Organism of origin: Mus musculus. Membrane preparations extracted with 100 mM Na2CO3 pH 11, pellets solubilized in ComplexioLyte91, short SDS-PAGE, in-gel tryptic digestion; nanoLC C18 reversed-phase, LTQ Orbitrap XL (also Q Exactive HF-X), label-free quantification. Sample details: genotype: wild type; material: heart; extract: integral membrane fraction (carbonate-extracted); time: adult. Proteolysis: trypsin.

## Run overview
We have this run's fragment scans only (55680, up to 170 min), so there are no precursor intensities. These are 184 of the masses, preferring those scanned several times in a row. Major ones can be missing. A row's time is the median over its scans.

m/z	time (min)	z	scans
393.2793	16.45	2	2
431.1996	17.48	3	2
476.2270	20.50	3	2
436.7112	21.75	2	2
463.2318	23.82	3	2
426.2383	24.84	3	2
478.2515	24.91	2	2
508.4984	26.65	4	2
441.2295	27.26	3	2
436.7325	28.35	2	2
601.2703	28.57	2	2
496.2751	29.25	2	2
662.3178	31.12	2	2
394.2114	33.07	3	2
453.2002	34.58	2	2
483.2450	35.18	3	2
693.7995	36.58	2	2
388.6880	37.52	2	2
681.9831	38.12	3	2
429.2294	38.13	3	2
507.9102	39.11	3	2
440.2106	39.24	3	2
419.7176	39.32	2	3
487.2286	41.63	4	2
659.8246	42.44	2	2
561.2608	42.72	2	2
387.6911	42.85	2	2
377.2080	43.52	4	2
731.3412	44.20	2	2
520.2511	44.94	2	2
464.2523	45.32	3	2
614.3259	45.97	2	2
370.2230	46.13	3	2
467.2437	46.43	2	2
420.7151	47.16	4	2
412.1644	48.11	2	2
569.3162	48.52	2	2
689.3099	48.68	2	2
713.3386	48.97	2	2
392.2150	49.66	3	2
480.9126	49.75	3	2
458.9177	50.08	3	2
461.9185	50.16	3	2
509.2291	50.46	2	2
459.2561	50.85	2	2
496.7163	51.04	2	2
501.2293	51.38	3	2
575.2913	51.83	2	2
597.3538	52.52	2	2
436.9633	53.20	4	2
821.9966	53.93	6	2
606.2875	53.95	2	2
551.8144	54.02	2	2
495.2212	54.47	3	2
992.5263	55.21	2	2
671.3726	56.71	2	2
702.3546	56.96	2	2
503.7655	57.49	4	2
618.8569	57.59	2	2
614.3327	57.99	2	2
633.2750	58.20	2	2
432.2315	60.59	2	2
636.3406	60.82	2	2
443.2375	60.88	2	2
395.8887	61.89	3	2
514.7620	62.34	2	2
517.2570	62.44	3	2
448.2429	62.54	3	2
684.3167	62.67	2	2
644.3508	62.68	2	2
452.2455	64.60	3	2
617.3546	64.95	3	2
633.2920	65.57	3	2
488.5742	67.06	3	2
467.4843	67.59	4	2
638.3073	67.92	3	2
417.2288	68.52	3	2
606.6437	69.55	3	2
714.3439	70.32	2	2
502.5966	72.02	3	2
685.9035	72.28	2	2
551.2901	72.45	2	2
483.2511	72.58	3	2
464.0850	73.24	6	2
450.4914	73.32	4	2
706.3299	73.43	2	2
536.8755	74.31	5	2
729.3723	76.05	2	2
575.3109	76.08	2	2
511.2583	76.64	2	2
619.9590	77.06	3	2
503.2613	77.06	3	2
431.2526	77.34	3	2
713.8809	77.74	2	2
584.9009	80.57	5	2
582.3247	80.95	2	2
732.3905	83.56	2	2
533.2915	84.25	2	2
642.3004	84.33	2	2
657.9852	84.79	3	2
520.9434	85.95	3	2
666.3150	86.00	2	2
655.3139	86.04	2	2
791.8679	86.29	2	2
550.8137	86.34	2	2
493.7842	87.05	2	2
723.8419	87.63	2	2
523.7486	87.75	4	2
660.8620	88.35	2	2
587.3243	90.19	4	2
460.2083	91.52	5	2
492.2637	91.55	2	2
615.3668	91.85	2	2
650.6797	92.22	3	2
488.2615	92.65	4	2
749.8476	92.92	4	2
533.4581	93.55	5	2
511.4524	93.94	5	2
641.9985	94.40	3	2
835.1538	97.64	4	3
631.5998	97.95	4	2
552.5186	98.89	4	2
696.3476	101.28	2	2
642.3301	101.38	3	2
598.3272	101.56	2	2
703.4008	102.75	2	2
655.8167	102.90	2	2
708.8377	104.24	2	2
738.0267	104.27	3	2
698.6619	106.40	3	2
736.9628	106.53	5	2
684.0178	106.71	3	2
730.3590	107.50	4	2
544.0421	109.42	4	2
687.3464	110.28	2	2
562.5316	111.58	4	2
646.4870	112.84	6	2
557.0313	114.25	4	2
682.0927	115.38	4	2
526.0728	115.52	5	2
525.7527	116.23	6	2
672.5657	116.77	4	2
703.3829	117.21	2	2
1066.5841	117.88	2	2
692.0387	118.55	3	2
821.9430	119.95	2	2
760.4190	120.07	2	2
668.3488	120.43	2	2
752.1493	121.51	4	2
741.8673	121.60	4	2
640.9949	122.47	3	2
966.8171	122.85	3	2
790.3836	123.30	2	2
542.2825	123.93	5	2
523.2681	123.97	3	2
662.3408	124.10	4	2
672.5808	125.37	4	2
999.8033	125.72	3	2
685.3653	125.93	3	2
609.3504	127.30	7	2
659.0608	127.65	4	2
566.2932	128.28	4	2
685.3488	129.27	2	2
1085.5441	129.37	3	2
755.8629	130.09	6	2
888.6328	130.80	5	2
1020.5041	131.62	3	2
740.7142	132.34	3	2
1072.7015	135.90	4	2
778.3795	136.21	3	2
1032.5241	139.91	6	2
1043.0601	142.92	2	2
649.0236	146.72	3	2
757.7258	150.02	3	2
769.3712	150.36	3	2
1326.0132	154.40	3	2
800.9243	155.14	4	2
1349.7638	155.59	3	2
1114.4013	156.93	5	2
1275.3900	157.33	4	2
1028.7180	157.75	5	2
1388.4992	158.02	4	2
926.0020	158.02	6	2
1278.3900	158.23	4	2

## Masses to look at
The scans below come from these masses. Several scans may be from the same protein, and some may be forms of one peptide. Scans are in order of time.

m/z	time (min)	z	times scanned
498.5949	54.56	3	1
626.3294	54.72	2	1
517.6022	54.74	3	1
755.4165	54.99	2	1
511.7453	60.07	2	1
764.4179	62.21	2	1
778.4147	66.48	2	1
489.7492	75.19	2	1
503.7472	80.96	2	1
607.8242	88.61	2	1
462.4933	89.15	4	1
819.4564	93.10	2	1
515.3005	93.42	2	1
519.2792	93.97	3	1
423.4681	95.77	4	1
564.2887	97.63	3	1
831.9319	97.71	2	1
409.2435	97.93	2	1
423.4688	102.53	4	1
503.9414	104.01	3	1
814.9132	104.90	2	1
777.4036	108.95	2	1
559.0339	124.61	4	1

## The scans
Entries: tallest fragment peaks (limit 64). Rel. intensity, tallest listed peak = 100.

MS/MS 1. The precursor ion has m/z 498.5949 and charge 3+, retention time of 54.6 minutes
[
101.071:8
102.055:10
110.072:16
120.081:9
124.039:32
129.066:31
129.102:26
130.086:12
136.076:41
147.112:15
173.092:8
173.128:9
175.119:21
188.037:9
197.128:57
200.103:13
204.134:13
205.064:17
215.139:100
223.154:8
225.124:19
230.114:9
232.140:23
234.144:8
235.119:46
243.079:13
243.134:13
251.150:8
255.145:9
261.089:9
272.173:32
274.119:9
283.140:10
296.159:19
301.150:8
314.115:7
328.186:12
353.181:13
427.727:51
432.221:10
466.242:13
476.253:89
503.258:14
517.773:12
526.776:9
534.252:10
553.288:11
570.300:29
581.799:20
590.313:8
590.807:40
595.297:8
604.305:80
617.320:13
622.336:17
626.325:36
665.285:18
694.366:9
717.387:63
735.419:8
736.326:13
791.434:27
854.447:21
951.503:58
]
Fragment assignments: 175.119: y1 +R; 232.140: y2 +G; 432.221: y4 +AE; 503.258: y5 +A; 604.305: y6 +T; 717.387: y7 +I; 854.447: y8 +H; 427.727: y8(2+); 951.503: y9 +P; 476.253: y9(2+); 526.776: y10(2+) +T; 590.807: y12(2+) +GA; 626.325: y13(2+) +A; 243.134: b2 +EI; 517.773: y10-H2O(2+); 553.288: y11-H2O(2+); 581.799: y12-H2O(2+); 617.320: y13-H2O(2+); 225.124: b2-H2O; 296.159: b3-H2O; 353.181: b4-H2O; 102.055: a1; 215.139: a2; 101.071: int. AG-CO; 129.066: int. AG; 173.092: int. AT; 200.103: int. AGA; 223.154: int. HI-CO; 230.114: int. GAT; 235.119: int. PH; 251.150: int. HI; 301.150: int. AGAT; 110.072: Imm-H
Candidates:
- EIAGATPHITAAEGR [99%]
Protein: MICOS complex subunit Mic60 (Immt, Q8CAQ8)

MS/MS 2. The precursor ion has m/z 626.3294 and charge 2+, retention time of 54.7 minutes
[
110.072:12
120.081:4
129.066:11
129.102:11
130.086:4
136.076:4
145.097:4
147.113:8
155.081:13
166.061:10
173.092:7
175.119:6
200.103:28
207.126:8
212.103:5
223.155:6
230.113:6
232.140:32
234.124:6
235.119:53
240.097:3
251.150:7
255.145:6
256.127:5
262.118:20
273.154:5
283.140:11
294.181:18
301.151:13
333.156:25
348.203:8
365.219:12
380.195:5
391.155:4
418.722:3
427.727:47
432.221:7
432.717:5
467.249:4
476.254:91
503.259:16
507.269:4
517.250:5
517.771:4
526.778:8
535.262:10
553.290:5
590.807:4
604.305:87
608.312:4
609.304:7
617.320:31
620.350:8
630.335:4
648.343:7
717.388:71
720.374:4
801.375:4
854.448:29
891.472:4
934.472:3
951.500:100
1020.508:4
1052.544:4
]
Against scan 1, this peptide measures about 242.12 Da lighter. Shared peaks include that scan's y6, y7, y8, y8(2+), y9, y9(2+), y10(2+) and y12(2+).
Fragment assignments: 175.119: y1 +R; 232.140: y2 +G; 432.221: y4 +AE; 503.259: y5 +A; 604.305: y6 +T; 717.388: y7 +I; 854.448: y8 +H; 427.727: y8(2+); 951.500: y9 +P; 476.254: y9(2+); 1052.544: y10 +T; 526.778: y10(2+); 590.807: y12(2+) +GA; 129.066: b2 +AG; 200.103: b3 +A; 301.151: b4 +T; 535.262: b6 +PH; 648.343: b7 +I; 891.472: b10 +TAA; 1020.508: b11 +E; 418.722: y8-H2O(2+); 934.472: y9-NH3; 467.249: y9-H2O(2+); 517.771: y10-H2O(2+); 553.290: y11-H2O(2+); 283.140: b4-H2O; 380.195: b5-H2O; 517.250: b6-H2O; 630.335: b7-H2O; 273.154: a4; 507.269: a6; 620.350: a7; 617.320: p-H2O(2+); 145.097: int. AT-CO; 155.081: int. AT-H2O; 173.092: int. AT; 207.126: int. PH-CO; 212.103: int. GAT-H2O; 223.155: int. HI-CO; 230.113: int. GAT; 235.119: int. PH; 251.150: int. HI; 348.203: int. PHI; 110.072: Imm-H
Candidates:
- AGATPHITAAEGR [90%]
Protein: MICOS complex subunit Mic60 (Immt, Q8CAQ8)

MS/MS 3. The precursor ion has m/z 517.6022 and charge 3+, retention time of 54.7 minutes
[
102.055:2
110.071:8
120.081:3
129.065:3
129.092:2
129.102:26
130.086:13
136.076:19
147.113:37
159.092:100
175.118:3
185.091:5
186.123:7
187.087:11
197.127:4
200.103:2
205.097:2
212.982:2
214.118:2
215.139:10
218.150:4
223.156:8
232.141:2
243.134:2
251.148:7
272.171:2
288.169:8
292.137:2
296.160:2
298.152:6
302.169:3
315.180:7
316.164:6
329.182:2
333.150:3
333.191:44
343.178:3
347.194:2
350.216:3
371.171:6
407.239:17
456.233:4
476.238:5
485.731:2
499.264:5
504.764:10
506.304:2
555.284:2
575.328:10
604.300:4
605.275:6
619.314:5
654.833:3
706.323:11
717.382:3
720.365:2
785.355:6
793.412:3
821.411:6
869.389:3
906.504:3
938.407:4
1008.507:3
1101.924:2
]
Fragment assignments: 175.118: y1 +R; 232.141: y2 +G; 604.300: y6; 717.382: y7 +I; 456.233: y8(2+) +H(+57.02); 1008.507: y9 +P; 504.764: y9(2+); 555.284: y10(2+) +T; 619.314: y12(2+) +GA; 654.833: y13(2+) +A; 243.134: b2 +EI; 343.178: y3-H2O; 296.160: b3-H2O; 102.055: a1; 215.139: a2; 110.071: Imm-H
Candidates:
- EIAGATPH(+57.02)ITAAEGR [40%]
- another sequence or form [60%]
Protein: MICOS complex subunit Mic60 (Immt, Q8CAQ8), if the peptide is right

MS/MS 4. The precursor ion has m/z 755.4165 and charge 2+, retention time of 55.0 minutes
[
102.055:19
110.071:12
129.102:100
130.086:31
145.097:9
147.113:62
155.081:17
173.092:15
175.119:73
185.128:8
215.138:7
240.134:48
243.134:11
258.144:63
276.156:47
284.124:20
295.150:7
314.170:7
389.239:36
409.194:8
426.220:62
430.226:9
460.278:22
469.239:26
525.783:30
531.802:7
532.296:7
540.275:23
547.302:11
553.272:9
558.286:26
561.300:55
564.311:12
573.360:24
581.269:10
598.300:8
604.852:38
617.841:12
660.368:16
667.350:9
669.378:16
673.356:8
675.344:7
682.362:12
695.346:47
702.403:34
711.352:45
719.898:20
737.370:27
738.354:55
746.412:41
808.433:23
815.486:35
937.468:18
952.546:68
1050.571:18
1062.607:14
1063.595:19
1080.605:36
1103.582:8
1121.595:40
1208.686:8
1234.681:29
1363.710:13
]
Fragment assignments: 147.113: y1 +K; 276.156: y2 +E; 389.239: y3 +L; 460.278: y4 +A; 573.360: y5 +L; 702.403: y6 +E; 815.486: y7 +I; 952.546: y8 +H; 1080.605: y9 +Q; 1208.686: y10 +K; 604.852: y10(2+); 669.378: y11(2+) +E; 719.898: y12(2+) +T; 173.092: b2 +AT; 430.226: b4 +EK; 558.286: b5 +Q; 695.346: b6 +H; 808.433: b7 +I; 937.468: b8 +E; 469.239: b8(2+); 525.783: b9(2+) +L; 1121.595: b10 +A; 561.300: b10(2+); 1234.681: b11 +L; 617.841: b11(2+); 1363.710: b12 +E; 682.362: b12(2+); 129.102: y1-H2O; 130.086: y1-NH3; 258.144: y2-H2O; 531.802: y9-H2O(2+); 532.296: y9-NH3(2+); 660.368: y11-H2O(2+); 155.081: b2-H2O; 284.124: b3-H2O; 540.275: b5-H2O; 1103.582: b10-H2O; 673.356: b12-H2O(2+); 145.097: a2; 667.350: a6; 746.412: p-H2O(2+); 185.128: int. LA; 215.138: int. IE-CO; 243.134: int. IE; 314.170: int. ELA; 102.055: Imm-E; 110.071: Imm-H
Candidates:
- ATEKQHIELALEK [99%]
Protein: MICOS complex subunit Mic60 (Immt, Q8CAQ8)

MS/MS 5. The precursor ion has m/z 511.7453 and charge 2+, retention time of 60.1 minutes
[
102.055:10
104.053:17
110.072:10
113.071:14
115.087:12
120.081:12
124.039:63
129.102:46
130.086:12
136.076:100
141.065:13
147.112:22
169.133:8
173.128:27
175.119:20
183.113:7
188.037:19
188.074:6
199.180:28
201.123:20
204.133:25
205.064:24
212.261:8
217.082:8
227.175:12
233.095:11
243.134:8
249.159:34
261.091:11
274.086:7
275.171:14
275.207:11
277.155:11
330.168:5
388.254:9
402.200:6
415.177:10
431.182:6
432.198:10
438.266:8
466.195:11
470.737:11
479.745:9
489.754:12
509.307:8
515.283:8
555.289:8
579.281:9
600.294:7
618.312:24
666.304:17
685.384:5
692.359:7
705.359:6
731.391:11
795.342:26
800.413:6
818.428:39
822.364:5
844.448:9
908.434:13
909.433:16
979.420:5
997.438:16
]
Fragment assignments: 147.112: y1 +K; 204.133: y2 +G; 275.171: y3 +A; 388.254: y4 +L; 618.312: y6 +S(+27.99)D; 731.391: y7 +I; 818.428: y8 +S; 205.064: b2 +GM(+15.99); 129.102: y1-H2O; 130.086: y1-NH3; 600.294: y6-H2O; 800.413: y8-H2O; 141.065: b2-CH4SO; 274.086: b3-H2O; 479.745: p-CH4SO(2+); 104.053: Imm-M
Candidates:
- GM(+15.99)SIS(+27.99)DLAGK [90%]
Protein: MICOS complex subunit Mic60 (Immt, Q8CAQ8)

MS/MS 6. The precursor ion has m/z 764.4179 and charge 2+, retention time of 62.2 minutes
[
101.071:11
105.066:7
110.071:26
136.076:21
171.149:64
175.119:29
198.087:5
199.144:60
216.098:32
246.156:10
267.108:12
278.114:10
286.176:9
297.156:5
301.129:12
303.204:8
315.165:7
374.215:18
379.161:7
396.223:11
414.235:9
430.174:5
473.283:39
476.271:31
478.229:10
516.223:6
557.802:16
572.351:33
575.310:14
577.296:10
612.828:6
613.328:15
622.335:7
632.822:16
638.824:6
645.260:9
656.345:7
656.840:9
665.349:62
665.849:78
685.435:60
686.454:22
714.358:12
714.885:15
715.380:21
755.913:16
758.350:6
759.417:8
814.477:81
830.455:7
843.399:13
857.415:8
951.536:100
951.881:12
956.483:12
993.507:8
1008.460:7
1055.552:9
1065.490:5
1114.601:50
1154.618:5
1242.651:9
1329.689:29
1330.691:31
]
Fragment assignments: 175.119: y1 +R; 246.156: y2 +A; 374.215: y3 +Q; 473.283: y4 +V; 572.351: y5 +V; 685.435: y6 +L; 814.477: y7 +E; 951.536: y8 +H; 476.271: y8(2+); 1114.601: y9 +Y; 557.802: y9(2+); 1242.651: y10 +Q; 1329.689: y11 +S; 665.349: y11(2+); 714.885: y12(2+) +V; 199.144: b2 +VV; 286.176: b3 +S; 414.235: b4 +Q; 577.296: b5 +Y; 714.358: b6 +H; 843.399: b7 +E; 956.483: b8 +L; 1055.552: b9 +V; 1154.618: b10 +V; 612.828: y10-H2O(2+); 656.345: y11-H2O(2+); 656.840: y11-NH3(2+); 396.223: b4-H2O; 171.149: a2; 198.087: int. SQ-H2O; 216.098: int. SQ; 267.108: int. HE; 297.156: int. VSQ-H2O; 301.129: int. YH; 315.165: int. VSQ; 379.161: int. SQY; 430.174: int. YHE; 478.229: int. VSQY; 516.223: int. SQYH; 101.071: Imm-Q; 110.071: Imm-H; 136.076: Imm-Y; 665.849: y11(2+)+i; 1330.691: y11+i
Candidates:
- VVSQYHELVVQAR [99%]
Protein: MICOS complex subunit Mic60 (Immt, Q8CAQ8)

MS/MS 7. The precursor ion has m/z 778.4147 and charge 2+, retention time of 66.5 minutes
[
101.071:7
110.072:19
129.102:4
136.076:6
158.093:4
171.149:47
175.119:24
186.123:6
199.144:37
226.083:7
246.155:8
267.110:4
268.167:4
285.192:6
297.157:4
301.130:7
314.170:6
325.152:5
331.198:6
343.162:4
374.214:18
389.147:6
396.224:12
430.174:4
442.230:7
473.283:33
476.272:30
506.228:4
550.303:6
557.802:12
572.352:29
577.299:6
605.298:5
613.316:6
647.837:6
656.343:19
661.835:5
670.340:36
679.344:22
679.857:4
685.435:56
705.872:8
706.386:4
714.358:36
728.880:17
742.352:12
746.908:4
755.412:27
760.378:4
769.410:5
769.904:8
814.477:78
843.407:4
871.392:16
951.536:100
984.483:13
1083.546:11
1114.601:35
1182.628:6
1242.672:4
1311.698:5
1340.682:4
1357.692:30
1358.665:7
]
Against scan 6, this peptide measures about 27.99 Da heavier. Shared peaks include scan 6's y4, y5, y6, y7, y8, y8(2+), y9 and y9(2+). Shifted by that mass: that scan's b3 to 314.170, b4 to 442.230, b5 to 605.298, b6 to 742.352, b7 to 871.392.
Fragment assignments: 175.119: y1 +R; 246.155: y2 +A; 374.214: y3 +Q; 473.283: y4 +V; 572.352: y5 +V; 685.435: y6 +L; 814.477: y7 +E; 951.536: y8 +H; 476.272: y8(2+); 1114.601: y9 +Y; 557.802: y9(2+); 1357.692: y11 +S(+27.99)Q; 679.344: y11(2+); 728.880: y12(2+) +V; 199.144: b2 +VV; 314.170: b3 +S(+27.99); 442.230: b4 +Q; 605.298: b5 +Y; 742.352: b6 +H; 871.392: b7 +E; 984.483: b8 +L; 1083.546: b9 +V; 158.093: y1-NH3; 613.316: y10-NH3(2+); 670.340: y11-H2O(2+); 171.149: a2; 577.299: a5; 714.358: a6; 769.410: p-H2O(2+); 769.904: p-NH3(2+); 267.110: int. HE; 301.130: int. YH; 325.152: int. VS(+27.99)Q-H2O; 343.162: int. VS(+27.99)Q; 430.174: int. YHE; 506.228: int. VS(+27.99)QY; 101.071: Imm-Q; 110.072: Imm-H; 136.076: Imm-Y
Candidates:
- VVS(+27.99)QYHELVVQAR [90%]
Protein: MICOS complex subunit Mic60 (Immt, Q8CAQ8)

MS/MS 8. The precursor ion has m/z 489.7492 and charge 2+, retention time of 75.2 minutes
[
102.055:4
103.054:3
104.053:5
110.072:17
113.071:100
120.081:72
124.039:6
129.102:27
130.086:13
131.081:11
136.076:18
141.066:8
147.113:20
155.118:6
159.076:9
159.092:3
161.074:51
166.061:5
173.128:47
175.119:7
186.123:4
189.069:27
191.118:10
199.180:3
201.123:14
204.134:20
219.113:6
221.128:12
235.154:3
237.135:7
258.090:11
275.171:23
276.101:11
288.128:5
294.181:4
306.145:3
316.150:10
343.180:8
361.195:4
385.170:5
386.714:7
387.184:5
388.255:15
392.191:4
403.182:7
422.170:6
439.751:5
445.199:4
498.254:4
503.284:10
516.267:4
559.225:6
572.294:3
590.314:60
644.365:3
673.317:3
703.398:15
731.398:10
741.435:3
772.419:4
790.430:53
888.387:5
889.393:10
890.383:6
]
Against scan 5, the neutral mass is about 43.99 Da lighter. Shared peaks include scan 5's y1, y2, y3 and y4.
Fragment assignments: 147.113: y1 +K; 204.134: y2 +G; 275.171: y3 +A; 388.255: y4 +L; 503.284: y5 +D; 590.314: y6 +S; 703.398: y7 +I; 790.430: y8 +S; 189.069: b2 +GM; 276.101: b3 +S; 129.102: y1-H2O; 130.086: y1-NH3; 186.123: y2-H2O; 772.419: y8-H2O; 386.714: y8-H2O(2+); 258.090: b3-H2O; 161.074: a2; 316.150: int. ISD; 403.182: int. SISD; 104.053: Imm-M
Candidates:
- GMSISDLAGK [99%]
Protein: MICOS complex subunit Mic60 (Immt, Q8CAQ8)
Probable co-eluting peptide: GTFASLSELHC(+57.02)DK [z=3] - 159.076: b2; 306.145: b3; 422.170: y3; 559.225: y4; 888.387: y7

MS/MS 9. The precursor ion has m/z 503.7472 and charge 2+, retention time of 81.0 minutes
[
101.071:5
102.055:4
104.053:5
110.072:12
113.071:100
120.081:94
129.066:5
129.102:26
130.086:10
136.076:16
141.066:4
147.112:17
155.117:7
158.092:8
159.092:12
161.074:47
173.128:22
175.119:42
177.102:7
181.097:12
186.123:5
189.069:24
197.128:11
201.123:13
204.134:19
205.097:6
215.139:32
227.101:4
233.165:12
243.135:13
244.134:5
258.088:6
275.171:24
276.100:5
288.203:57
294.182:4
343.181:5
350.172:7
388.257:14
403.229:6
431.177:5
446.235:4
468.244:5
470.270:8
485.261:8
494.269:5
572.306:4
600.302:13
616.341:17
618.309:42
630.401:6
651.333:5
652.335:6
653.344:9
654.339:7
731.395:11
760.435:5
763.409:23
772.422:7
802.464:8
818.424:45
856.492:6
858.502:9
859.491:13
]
Relative to scan 5, the neutral mass is about 16.00 Da lighter. Shared peaks include scan 5's y1, y2, y3, y4, y6, y7 and y8. Moved by the same mass: scan 5's b2 to 189.069.
Fragment assignments: 147.112: y1 +K; 204.134: y2 +G; 275.171: y3 +A; 388.257: y4 +L; 618.309: y6 +S(+27.99)D; 731.395: y7 +I; 818.424: y8 +S; 189.069: b2 +GM; 276.100: b3 +S; 129.102: y1-H2O; 130.086: y1-NH3; 186.123: y2-H2O; 600.302: y6-H2O; 258.088: b3-H2O; 161.074: a2; 431.177: int. SIS(+27.99)D; 104.053: Imm-M
Candidates:
- GMSIS(+27.99)DLAGK [90%]
Protein: MICOS complex subunit Mic60 (Immt, Q8CAQ8)

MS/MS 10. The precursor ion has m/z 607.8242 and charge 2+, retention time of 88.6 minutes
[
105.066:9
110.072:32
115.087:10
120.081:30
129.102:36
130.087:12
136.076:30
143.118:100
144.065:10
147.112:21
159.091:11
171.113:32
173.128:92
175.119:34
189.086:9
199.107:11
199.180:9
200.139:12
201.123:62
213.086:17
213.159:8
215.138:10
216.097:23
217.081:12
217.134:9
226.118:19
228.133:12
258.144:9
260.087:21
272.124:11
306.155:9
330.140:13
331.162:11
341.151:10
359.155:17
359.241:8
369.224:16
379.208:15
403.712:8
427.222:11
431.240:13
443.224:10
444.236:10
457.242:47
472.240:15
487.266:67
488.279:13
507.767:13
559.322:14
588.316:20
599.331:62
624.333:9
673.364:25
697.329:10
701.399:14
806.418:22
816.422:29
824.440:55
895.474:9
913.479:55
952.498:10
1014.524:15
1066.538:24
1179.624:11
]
Fragment assignments: 147.112: y1 +K; 487.266: y4 +PGW; 588.316: y5 +T; 701.399: y6 +I; 816.422: y7 +D; 913.479: y8 +P; 457.242: y8(2+); 1014.524: y9 +T; 507.767: y9(2+); 201.123: b2 +SI; 129.102: y1-H2O; 130.087: y1-NH3; 895.474: y8-H2O; 173.128: a2; 159.091: Imm-W
Candidates:
- SITPDITPGWK [99%]
Protein: MICOS complex subunit Mic60 (Immt, Q8CAQ8)

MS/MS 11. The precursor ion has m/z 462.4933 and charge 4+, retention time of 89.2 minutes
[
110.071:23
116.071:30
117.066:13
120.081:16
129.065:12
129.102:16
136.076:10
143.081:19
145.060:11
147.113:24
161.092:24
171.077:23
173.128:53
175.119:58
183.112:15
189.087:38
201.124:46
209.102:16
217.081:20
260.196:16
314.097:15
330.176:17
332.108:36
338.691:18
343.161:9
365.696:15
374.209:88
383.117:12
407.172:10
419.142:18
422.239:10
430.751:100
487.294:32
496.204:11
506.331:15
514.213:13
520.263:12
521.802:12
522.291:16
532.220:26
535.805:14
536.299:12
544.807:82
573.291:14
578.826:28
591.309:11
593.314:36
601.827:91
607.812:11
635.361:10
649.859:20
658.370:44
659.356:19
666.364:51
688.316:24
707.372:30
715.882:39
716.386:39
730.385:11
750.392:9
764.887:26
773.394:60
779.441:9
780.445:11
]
Fragment assignments: 175.119: y1 +R; 338.691: y5(2+); 374.209: y6(2+) +A; 430.751: y7(2+) +I; 487.294: y8(2+) +L; 544.807: y9(2+) +S(+27.99); 601.827: y10(2+) +N; 658.370: y11(2+) +L; 715.882: y12(2+) +D; 773.394: y13(2+) +D; 201.124: b2 +LS; 532.220: b5 +TDD; 522.291: y4-NH3; 330.176: y5-NH3(2+); 730.385: y6-NH3; 365.696: y6-NH3(2+); 422.239: y7-NH3(2+); 535.805: y9-H2O(2+); 593.314: y10-NH3(2+); 649.859: y11-NH3(2+); 707.372: y12-NH3(2+); 764.887: y13-NH3(2+); 183.112: b2-H2O; 514.213: b5-H2O; 173.128: a2; 161.092: int. ST-CO; 171.077: int. ST-H2O; 189.087: int. ST; 209.102: int. AH; 217.081: int. TD; 314.097: int. TDD-H2O; 332.108: int. TDD; 343.161: int. DLN; 419.142: int. STDD; 110.071: Imm-H; 716.386: y12(2+)+i
Candidates:
- LSTDDLNS(+27.99)LIAHAHRR [90%]
Protein: MICOS complex subunit Mic60 (Immt, Q8CAQ8)

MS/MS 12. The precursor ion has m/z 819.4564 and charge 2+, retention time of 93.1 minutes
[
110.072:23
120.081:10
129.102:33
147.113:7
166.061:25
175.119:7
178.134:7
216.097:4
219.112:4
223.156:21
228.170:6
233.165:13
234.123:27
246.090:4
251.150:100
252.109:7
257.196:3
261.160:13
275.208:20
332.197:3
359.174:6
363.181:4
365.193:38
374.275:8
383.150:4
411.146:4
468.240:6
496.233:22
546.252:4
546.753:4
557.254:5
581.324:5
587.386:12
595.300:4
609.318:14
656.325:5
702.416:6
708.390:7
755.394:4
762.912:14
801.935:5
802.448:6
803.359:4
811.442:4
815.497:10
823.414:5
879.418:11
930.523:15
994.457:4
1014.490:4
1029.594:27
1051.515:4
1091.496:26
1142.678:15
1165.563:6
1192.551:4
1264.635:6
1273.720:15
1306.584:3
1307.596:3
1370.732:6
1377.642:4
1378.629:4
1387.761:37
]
Fragment assignments: 147.113: y1 +K; 275.208: y2 +K; 374.275: y3 +V; 587.386: y5 +NV; 702.416: y6 +D; 815.497: y7 +L; 930.523: y8 +D; 1029.594: y9 +V; 1142.678: y10 +I; 1273.720: y11 +M; 1387.761: y12 +N; 762.912: y13(2+) +H; 251.150: b2 +LH; 365.193: b3 +N; 496.233: b4 +M; 609.318: b5 +I; 708.390: b6 +V; 823.414: b7 +D; 1051.515: b9 +LD; 1165.563: b10 +N; 1264.635: b11 +V; 129.102: y1-H2O; 257.196: y2-H2O; 1370.732: y12-NH3; 223.156: a2; 468.240: a4; 581.324: a5; 228.170: int. VK; 246.090: int. NM; 252.109: int. HN; 359.174: int. NMI; 383.150: int. HNM; 110.072: Imm-H
Candidates:
- LHNMIVDLDNVVKK [99%]
Protein: MICOS complex subunit Mic60 (Immt, Q8CAQ8)

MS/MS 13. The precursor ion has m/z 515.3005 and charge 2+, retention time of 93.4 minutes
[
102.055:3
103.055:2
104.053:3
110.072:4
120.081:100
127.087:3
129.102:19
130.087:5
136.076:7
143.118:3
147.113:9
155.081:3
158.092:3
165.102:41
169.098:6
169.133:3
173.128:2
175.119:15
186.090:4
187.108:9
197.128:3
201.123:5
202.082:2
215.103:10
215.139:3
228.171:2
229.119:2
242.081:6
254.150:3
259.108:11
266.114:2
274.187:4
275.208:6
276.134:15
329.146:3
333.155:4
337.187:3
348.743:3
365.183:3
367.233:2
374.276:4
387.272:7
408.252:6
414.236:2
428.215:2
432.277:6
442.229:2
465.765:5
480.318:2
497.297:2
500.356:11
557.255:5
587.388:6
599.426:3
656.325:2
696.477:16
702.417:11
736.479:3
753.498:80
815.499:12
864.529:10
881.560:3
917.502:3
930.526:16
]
Against scan 12, the neutral mass is about 608.31 Da lighter. The peaks in common include scan 12's y1, y2, y3, y5, y6, y7 and y8. Shifted by that mass: scan 12's b7 to 215.103 (b2 here), b10 to 557.255 (b5 here), b11 to 656.325 (b6 here).
Fragment assignments: 147.113: y1 +K; 275.208: y2 +K; 374.276: y3 +V; 587.388: y5 +NV; 702.417: y6 +D; 815.499: y7 +L; 408.252: y7(2+); 930.526: y8 +D; 465.765: y8(2+); 215.103: b2 +VD; 557.255: b5 +LDN; 656.325: b6 +V; 129.102: y1-H2O; 130.087: y1-NH3; 187.108: a2
Candidates:
- VDLDNVVKK [99%]
Protein: MICOS complex subunit Mic60 (Immt, Q8CAQ8)

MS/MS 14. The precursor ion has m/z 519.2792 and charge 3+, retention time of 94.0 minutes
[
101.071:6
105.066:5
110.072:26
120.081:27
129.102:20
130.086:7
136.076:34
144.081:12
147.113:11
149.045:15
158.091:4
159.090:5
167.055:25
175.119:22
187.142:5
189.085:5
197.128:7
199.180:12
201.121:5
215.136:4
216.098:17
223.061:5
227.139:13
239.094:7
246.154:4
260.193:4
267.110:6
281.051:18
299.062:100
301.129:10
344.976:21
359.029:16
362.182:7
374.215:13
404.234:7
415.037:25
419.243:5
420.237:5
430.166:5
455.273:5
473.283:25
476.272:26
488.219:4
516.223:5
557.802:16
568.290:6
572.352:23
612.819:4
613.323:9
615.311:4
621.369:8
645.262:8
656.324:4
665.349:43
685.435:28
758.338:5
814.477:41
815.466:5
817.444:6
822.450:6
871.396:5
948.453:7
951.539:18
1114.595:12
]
Fragment assignments: none made
Candidates: not identified

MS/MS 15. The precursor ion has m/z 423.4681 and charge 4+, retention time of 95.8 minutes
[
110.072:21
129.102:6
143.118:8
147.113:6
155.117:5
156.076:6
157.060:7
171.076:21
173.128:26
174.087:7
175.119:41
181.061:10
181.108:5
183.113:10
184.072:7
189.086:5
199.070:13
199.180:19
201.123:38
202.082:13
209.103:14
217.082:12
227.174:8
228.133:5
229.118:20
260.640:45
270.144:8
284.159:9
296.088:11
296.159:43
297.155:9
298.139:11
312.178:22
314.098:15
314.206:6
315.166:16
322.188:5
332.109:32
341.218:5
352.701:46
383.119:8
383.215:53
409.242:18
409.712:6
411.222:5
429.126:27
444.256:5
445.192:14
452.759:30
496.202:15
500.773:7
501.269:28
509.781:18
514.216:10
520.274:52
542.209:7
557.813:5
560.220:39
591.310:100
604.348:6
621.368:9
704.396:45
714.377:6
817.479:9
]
Fragment assignments: 175.119: y1 +R; 312.178: y2 +H; 383.215: y3 +A; 520.274: y4 +H; 260.640: y4(2+); 591.310: y5 +A; 296.159: y5(2+); 704.396: y6 +I; 352.701: y6(2+); 817.479: y7 +L; 409.242: y7(2+); 452.759: y8(2+) +S; 509.781: y9(2+) +N; 229.118: b2 +(+27.99)-LS; 445.192: b4 +TD; 560.220: b5 +D; 500.773: y9-H2O(2+); 501.269: y9-NH3(2+); 557.813: y10-NH3(2+); 542.209: b5-H2O; 201.123: a2; 171.076: int. ST-H2O; 174.087: int. NS-CO; 181.108: int. AH-CO; 184.072: int. NS-H2O; 189.086: int. ST; 199.070: int. TD-H2O; 199.180: int. LI-CO; 202.082: int. NS; 209.103: int. AH; 217.082: int. TD; 227.174: int. LI; 228.133: int. LN; 297.155: int. LNS-H2O; 314.098: int. TDD-H2O; 314.206: int. SLI; 315.166: int. LNS; 322.188: int. IAH; 332.109: int. TDD; 110.072: Imm-H
Candidates:
- (+27.99)-LSTDDLNSLIAHAHR [40%]
- LS(+27.99)TDDLNSLIAHAHR [20%]
- LST(+27.99)DDLNSLIAHAHR [20%]
- another sequence or form [20%]
Protein: MICOS complex subunit Mic60 (Immt, Q8CAQ8)

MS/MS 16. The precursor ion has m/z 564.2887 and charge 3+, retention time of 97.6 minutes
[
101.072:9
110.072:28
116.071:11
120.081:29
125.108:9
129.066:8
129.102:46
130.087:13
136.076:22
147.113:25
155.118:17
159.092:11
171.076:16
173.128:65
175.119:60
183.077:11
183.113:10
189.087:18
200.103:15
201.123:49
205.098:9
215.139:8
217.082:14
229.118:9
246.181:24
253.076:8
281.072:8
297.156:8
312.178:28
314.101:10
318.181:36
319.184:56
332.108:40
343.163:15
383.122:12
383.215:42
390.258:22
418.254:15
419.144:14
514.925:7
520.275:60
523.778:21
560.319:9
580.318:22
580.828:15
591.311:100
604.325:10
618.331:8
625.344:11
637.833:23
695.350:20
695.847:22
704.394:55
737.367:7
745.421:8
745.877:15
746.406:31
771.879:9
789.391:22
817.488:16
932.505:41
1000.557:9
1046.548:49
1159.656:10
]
Compared with scan 11, the neutral mass is about 156.10 Da lighter. Recurring here: that scan's b2 and y1. Moved by the same mass, divided by the ion's charge: that scan's y10(2+) to 523.778 (y9(2+) here), y11(2+) to 580.318 (y10(2+) here), y12(2+) to 637.833 (y11(2+) here), y13(2+) to 695.350 (y12(2+) here).
Fragment assignments: 175.119: y1 +R; 312.178: y2 +H; 383.215: y3 +A; 520.275: y4 +H; 591.311: y5 +A; 704.394: y6 +I; 817.488: y7 +L; 932.505: y8 +S(+27.99); 1046.548: y9 +N; 523.778: y9(2+); 580.318: y10(2+) +L; 637.833: y11(2+) +D; 695.350: y12(2+) +D; 745.877: y13(2+) +T; 789.391: y14(2+) +S; 201.123: b2 +LS; 183.113: b2-H2O; 173.128: a2; 171.076: int. ST-H2O; 189.087: int. ST; 217.082: int. TD; 229.118: int. DL; 314.101: int. TDD-H2O; 332.108: int. TDD; 343.163: int. DLN; 419.144: int. STDD; 110.072: Imm-H; 695.847: y12(2+)+i
Candidates:
- LSTDDLNS(+27.99)LIAHAHR [90%]
Protein: MICOS complex subunit Mic60 (Immt, Q8CAQ8)

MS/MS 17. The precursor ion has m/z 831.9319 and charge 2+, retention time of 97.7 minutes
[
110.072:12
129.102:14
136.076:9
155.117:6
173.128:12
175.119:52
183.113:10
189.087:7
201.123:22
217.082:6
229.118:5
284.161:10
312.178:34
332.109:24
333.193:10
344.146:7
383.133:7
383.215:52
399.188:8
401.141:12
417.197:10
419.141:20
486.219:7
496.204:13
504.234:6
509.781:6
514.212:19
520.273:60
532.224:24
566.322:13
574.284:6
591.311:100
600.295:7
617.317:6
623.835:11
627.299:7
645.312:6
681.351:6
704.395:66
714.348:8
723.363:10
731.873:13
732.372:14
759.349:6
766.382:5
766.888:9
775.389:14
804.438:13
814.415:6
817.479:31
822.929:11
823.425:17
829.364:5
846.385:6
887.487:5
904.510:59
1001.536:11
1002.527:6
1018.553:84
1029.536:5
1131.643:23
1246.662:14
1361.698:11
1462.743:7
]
Relative to scan 16, this peptide measures about 28.00 Da lighter. The peaks in common include scan 16's b2, y1, y2, y3, y4, y5, y6 and y7. Moved by the same mass, divided by the ion's charge: scan 16's y8 to 904.510, y9 to 1018.553, y9(2+) to 509.781, y10(2+) to 566.322, y11(2+) to 623.835.
Fragment assignments: 175.119: y1 +R; 312.178: y2 +H; 383.215: y3 +A; 520.273: y4 +H; 591.311: y5 +A; 704.395: y6 +I; 817.479: y7 +L; 904.510: y8 +S; 1018.553: y9 +N; 509.781: y9(2+); 1131.643: y10 +L; 566.322: y10(2+); 1246.662: y11 +D; 623.835: y11(2+); 1361.698: y12 +D; 681.351: y12(2+); 1462.743: y13 +T; 731.873: y13(2+); 775.389: y14(2+) +S; 201.123: b2 +LS; 417.197: b4 +TD; 532.224: b5 +D; 645.312: b6 +L; 759.349: b7 +N; 846.385: b8 +S; 574.284: y5-NH3; 887.487: y8-NH3; 1001.536: y9-NH3; 723.363: y13-NH3(2+); 766.382: y14-H2O(2+); 183.113: b2-H2O; 284.161: b3-H2O; 399.188: b4-H2O; 514.212: b5-H2O; 627.299: b6-H2O; 829.364: b8-NH3; 173.128: a2; 504.234: a5; 617.317: a6; 822.929: p-H2O(2+); 823.425: p-NH3(2+); 189.087: int. ST; 217.082: int. TD; 229.118: int. DL; 332.109: int. TDD; 344.146: int. DDL; 419.141: int. STDD; 110.072: Imm-H; 732.372: y13(2+)+i; 766.888: y14-H2O(2+)+i
Candidates:
- LSTDDLNSLIAHAHR [99%]
Protein: MICOS complex subunit Mic60 (Immt, Q8CAQ8)

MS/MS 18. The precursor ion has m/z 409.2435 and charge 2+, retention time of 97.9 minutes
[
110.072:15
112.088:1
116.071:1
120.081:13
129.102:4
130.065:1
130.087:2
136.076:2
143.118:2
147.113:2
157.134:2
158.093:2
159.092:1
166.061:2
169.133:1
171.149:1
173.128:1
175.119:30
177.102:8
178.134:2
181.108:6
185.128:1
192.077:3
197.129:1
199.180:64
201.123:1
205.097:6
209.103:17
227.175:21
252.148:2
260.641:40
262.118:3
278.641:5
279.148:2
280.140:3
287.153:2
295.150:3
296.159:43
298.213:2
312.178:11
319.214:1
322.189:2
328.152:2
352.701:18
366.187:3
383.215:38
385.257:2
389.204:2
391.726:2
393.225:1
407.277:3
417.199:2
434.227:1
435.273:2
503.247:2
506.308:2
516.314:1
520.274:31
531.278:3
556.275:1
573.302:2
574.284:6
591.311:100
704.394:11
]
Relative to scan 17, the neutral mass is about 845.38 Da lighter. The peaks in common include that scan's y1, y2, y3, y4, y5 and y6. Moved by the same mass, divided by the ion's charge: scan 17's y14(2+) to 352.701 (y6(2+) here).
Fragment assignments: 175.119: y1 +R; 312.178: y2 +H; 383.215: y3 +A; 520.274: y4 +H; 260.641: y4(2+); 591.311: y5 +A; 296.159: y5(2+); 704.394: y6 +I; 352.701: y6(2+); 227.175: b2 +LI; 298.213: b3 +A; 435.273: b4 +H; 506.308: b5 +A; 322.189: b6(2+) +H; 158.093: y1-NH3; 295.150: y2-NH3; 366.187: y3-NH3; 503.247: y4-NH3; 574.284: y5-NH3; 199.180: a2; 407.277: a4; 157.134: int. IA-CO; 181.108: int. AH-CO; 185.128: int. IA; 209.103: int. AH; 280.140: int. AHA; 393.225: int. IAHA; 417.199: int. AHAH; 110.072: Imm-H; 112.088: Imm-R-NH3
Candidates:
- LIAHAHR [99%]
Protein: MICOS complex subunit Mic60 (Immt, Q8CAQ8)

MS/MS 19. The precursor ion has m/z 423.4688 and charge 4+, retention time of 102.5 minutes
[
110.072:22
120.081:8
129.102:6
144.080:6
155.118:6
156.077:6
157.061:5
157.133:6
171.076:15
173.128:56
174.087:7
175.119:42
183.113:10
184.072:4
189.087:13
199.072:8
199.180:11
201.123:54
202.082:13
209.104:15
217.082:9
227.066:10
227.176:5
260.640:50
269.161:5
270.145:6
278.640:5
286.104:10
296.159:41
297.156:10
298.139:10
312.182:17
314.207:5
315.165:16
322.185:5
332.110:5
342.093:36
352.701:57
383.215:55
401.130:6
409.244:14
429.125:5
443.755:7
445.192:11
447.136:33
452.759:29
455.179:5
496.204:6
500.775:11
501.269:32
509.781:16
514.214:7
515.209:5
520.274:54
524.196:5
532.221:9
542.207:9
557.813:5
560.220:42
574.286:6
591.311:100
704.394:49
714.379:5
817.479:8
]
The same neutral mass as scan 16, in a different charge state, but 5 min later. A modification may sit on another residue here, which would move the fragments between the two sites. Shared peaks include scan 16's b2, y1, y2, y3, y4, y5, y6 and y7.
Fragment assignments: 175.119: y1 +R; 312.182: y2 +H; 383.215: y3 +A; 520.274: y4 +H; 260.640: y4(2+); 591.311: y5 +A; 296.159: y5(2+); 704.394: y6 +I; 352.701: y6(2+); 817.479: y7 +L; 409.244: y7(2+); 452.759: y8(2+) +S; 509.781: y9(2+) +N; 201.123: b2 +LS; 445.192: b4 +T(+27.99)D; 560.220: b5 +D; 574.286: y5-NH3; 443.755: y8-H2O(2+); 500.775: y9-H2O(2+); 501.269: y9-NH3(2+); 557.813: y10-NH3(2+); 183.113: b2-H2O; 542.207: b5-H2O; 173.128: a2; 532.221: a5; 174.087: int. NS-CO; 184.072: int. NS-H2O; 189.087: int. ST(+27.99)-CO; 199.072: int. ST(+27.99)-H2O; 199.180: int. LI-CO; 202.082: int. NS; 209.104: int. AH; 217.082: int. ST(+27.99); 227.176: int. LI; 297.156: int. LNS-H2O; 314.207: int. SLI; 315.165: int. LNS; 322.185: int. IAH; 332.110: int. ST(+27.99)D; 447.136: int. ST(+27.99)DD; 110.072: Imm-H
Candidates:
- LST(+27.99)DDLNSLIAHAHR [55%]
- (+27.99)-LSTDDLNSLIAHAHR [25%]
- LS(+27.99)TDDLNSLIAHAHR [5%]
- another sequence or form [15%]
Protein: MICOS complex subunit Mic60 (Immt, Q8CAQ8)

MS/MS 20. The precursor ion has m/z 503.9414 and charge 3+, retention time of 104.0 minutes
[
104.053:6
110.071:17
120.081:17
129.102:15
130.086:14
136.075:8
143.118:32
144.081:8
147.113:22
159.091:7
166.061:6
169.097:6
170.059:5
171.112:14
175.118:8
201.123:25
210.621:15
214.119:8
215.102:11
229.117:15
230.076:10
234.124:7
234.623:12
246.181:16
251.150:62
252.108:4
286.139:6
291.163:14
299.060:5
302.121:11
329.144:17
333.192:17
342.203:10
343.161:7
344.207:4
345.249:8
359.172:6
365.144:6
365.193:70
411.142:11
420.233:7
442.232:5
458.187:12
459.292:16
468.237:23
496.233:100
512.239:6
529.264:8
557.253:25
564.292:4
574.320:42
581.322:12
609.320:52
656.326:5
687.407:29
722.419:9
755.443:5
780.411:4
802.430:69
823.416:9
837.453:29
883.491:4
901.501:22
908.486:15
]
Relative to scan 12, this peptide measures about 128.10 Da lighter. The peaks in common include that scan's b2, b3, b4, b5, b7 and y1. Moved by the same mass: that scan's y3 to 246.181 (y2 here), y5 to 459.292 (y4 here), y6 to 574.320 (y5 here), y7 to 687.407 (y6 here), y8 to 802.430 (y7 here).
Fragment assignments: 147.113: y1 +K; 246.181: y2 +V; 345.249: y3 +V; 459.292: y4 +N; 574.320: y5 +D; 687.407: y6 +L; 344.207: y6(2+); 802.430: y7 +D; 901.501: y8 +V; 251.150: b2 +LH; 365.193: b3 +N; 496.233: b4 +M; 609.320: b5 +I; 823.416: b7 +VD; 129.102: y1-H2O; 130.086: y1-NH3; 883.491: y8-H2O; 468.237: a4; 581.322: a5; 201.123: int. DL-CO; 214.119: int. NV; 215.102: int. VD; 229.117: int. DL; 230.076: int. DN; 252.108: int. HN; 329.144: int. DNV; 343.161: int. LDN; 359.172: int. NMI; 442.232: int. LDNV; 458.187: int. DLDN; 104.053: Imm-M; 110.071: Imm-H
Candidates:
- LHNMIVDLDNVVK [99%]
Protein: MICOS complex subunit Mic60 (Immt, Q8CAQ8)
Probable co-eluting peptide: VADLLYWK [z=2] - 171.112: b2; 286.139: b3; 333.192: y2; 722.419: y5; 837.453: y6; 908.486: y7

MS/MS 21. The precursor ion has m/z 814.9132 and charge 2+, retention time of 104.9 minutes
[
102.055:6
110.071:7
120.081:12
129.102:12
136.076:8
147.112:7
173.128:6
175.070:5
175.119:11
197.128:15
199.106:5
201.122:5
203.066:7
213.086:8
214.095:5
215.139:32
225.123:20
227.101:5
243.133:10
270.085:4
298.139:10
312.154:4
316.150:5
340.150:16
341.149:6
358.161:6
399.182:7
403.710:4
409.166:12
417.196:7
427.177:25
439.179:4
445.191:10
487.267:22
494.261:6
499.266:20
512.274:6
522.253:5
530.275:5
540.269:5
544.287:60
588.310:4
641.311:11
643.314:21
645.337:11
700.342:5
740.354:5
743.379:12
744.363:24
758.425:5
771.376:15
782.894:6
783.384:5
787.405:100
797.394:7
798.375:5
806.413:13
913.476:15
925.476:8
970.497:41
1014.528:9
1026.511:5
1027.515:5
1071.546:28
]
Fragment assignments: none made
Candidates: none found

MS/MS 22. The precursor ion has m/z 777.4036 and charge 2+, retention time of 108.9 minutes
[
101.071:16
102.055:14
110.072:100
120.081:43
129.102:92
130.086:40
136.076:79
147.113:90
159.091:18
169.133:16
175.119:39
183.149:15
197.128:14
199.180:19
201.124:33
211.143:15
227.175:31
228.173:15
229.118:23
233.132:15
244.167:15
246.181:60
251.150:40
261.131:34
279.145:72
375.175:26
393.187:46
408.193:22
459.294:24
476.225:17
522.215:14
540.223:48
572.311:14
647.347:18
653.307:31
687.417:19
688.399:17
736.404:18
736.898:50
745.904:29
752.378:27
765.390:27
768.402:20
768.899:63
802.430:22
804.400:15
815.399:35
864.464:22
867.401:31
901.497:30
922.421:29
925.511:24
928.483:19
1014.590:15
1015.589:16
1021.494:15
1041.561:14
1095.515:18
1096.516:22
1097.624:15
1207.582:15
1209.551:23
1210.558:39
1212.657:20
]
Compared with scan 20, this peptide measures about 43.99 Da heavier. Recurring here: scan 20's y1, y2, y4, y7 and y8. Moved by the same mass: scan 20's b4 to 540.223, b5 to 653.307, b7 to 867.401.
Fragment assignments: 147.113: y1 +K; 246.181: y2 +V; 459.294: y4 +NV; 802.430: y7 +DLD; 901.497: y8 +V; 1014.590: y9 +I; 279.145: b2 +(+27.99)-LH; 393.187: b3 +N; 540.223: b4 +M(+15.99); 653.307: b5 +I; 752.378: b6 +V; 867.401: b7 +D; 1095.515: b9 +LD; 1209.551: b10 +N; 129.102: y1-H2O; 130.086: y1-NH3; 228.173: y2-H2O; 1097.624: y10-CH4SO; 572.311: y10-H2O(2+); 261.131: b2-H2O; 375.175: b3-H2O; 476.225: b4-CH4SO; 522.215: b4-H2O; 251.150: a2; 768.402: p-H2O(2+); 201.124: int. DL-CO; 229.118: int. DL; 110.072: Imm-H; 1015.589: y9+i; 1096.516: b9+i
Candidates:
- (+27.99)-LHNM(+15.99)IVDLDNVVK [85%]
- another sequence or form [15%]
Protein: MICOS complex subunit Mic60 (Immt, Q8CAQ8)

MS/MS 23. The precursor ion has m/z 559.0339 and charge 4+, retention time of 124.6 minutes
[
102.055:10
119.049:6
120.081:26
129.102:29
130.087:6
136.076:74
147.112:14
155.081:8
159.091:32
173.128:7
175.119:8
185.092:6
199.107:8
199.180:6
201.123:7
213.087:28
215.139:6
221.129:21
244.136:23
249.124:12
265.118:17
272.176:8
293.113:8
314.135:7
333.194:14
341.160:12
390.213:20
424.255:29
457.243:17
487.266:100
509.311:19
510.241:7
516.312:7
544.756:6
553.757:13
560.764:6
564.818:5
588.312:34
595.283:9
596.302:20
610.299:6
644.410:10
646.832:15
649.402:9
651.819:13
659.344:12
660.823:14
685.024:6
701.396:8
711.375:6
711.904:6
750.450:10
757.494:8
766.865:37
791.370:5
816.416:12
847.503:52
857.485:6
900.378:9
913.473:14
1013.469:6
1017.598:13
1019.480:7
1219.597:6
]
Compared with scan 10, the neutral mass is about 1018.47 Da heavier. The peaks in common include scan 10's y1, y4, y5, y6, y7, y8 and y8(2+). Moved by the same mass: that scan's b2 to 1219.597 (b10 here).
Fragment assignments: 147.112: y1 +K; 333.194: y2 +W; 390.213: y3 +G; 487.266: y4 +P; 244.136: y4(2+); 588.312: y5 +T; 701.396: y6 +I; 816.416: y7 +D; 913.473: y8 +P; 457.243: y8(2+); 791.370: b6; 1019.480: b8 +LD; 510.241: b8(2+); 553.757: b9(2+) +S; 1219.597: b10 +I; 610.299: b10(2+); 660.823: b11(2+) +T; 766.865: b13(2+) +PD; 129.102: y1-H2O; 130.087: y1-NH3; 544.756: b9-H2O(2+); 651.819: b11-H2O(2+); 155.081: int. PG; 173.128: int. SI-CO; 185.092: int. PD-CO; 199.107: int. TP; 201.123: int. SI; 213.087: int. PD; 215.139: int. IT; 314.135: int. TPD; 341.160: int. PGW; 102.055: Imm-E; 120.081: Imm-F; 159.091: Imm-W
Candidates:
- DDFRKELDSITPDITPGWK [99%]
Protein: MICOS complex subunit Mic60 (Immt, Q8CAQ8)

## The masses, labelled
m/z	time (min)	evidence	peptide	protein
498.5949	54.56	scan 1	EIAGATPHITAAEGR	Immt
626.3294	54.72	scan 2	AGATPHITAAEGR	Immt
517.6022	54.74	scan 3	EIAGATPH(+57.02)ITAAEGR (only a guess)	Immt, if the peptide is right
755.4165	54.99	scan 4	ATEKQHIELALEK	Immt
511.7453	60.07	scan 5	GM(+15.99)SIS(+27.99)DLAGK	Immt
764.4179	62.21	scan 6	VVSQYHELVVQAR	Immt
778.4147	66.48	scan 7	VVS(+27.99)QYHELVVQAR	Immt
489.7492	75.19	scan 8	GMSISDLAGK	Immt
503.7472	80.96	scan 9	GMSIS(+27.99)DLAGK	Immt
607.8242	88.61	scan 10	SITPDITPGWK	Immt
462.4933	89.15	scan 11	LSTDDLNS(+27.99)LIAHAHRR	Immt
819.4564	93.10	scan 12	LHNMIVDLDNVVKK	Immt
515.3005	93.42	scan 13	VDLDNVVKK	Immt
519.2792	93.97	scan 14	unlabelled	-
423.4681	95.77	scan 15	(+27.99)-LSTDDLNSLIAHAHR (site uncertain)	Immt
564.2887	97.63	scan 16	LSTDDLNS(+27.99)LIAHAHR	Immt
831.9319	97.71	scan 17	LSTDDLNSLIAHAHR	Immt
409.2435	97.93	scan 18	LIAHAHR	Immt
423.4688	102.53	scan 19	LST(+27.99)DDLNSLIAHAHR (site uncertain)	Immt
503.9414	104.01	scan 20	LHNMIVDLDNVVK	Immt
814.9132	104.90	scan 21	unlabelled	-
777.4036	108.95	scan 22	(+27.99)-LHNM(+15.99)IVDLDNVVK	Immt
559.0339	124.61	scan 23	DDFRKELDSITPDITPGWK	Immt

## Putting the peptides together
- Scans 1, 2, 4, 5, 6, 7, 8, 9, 10, 11, 12, 13, 15, 16, 17, 18, 19, 20, 22 and 23: 13 peptides of MICOS complex subunit Mic60 (Immt, Q8CAQ8). These scans cover residues 315-343, 353-410 and 423-435 of its 757 residues. Scan 3 may belong here too.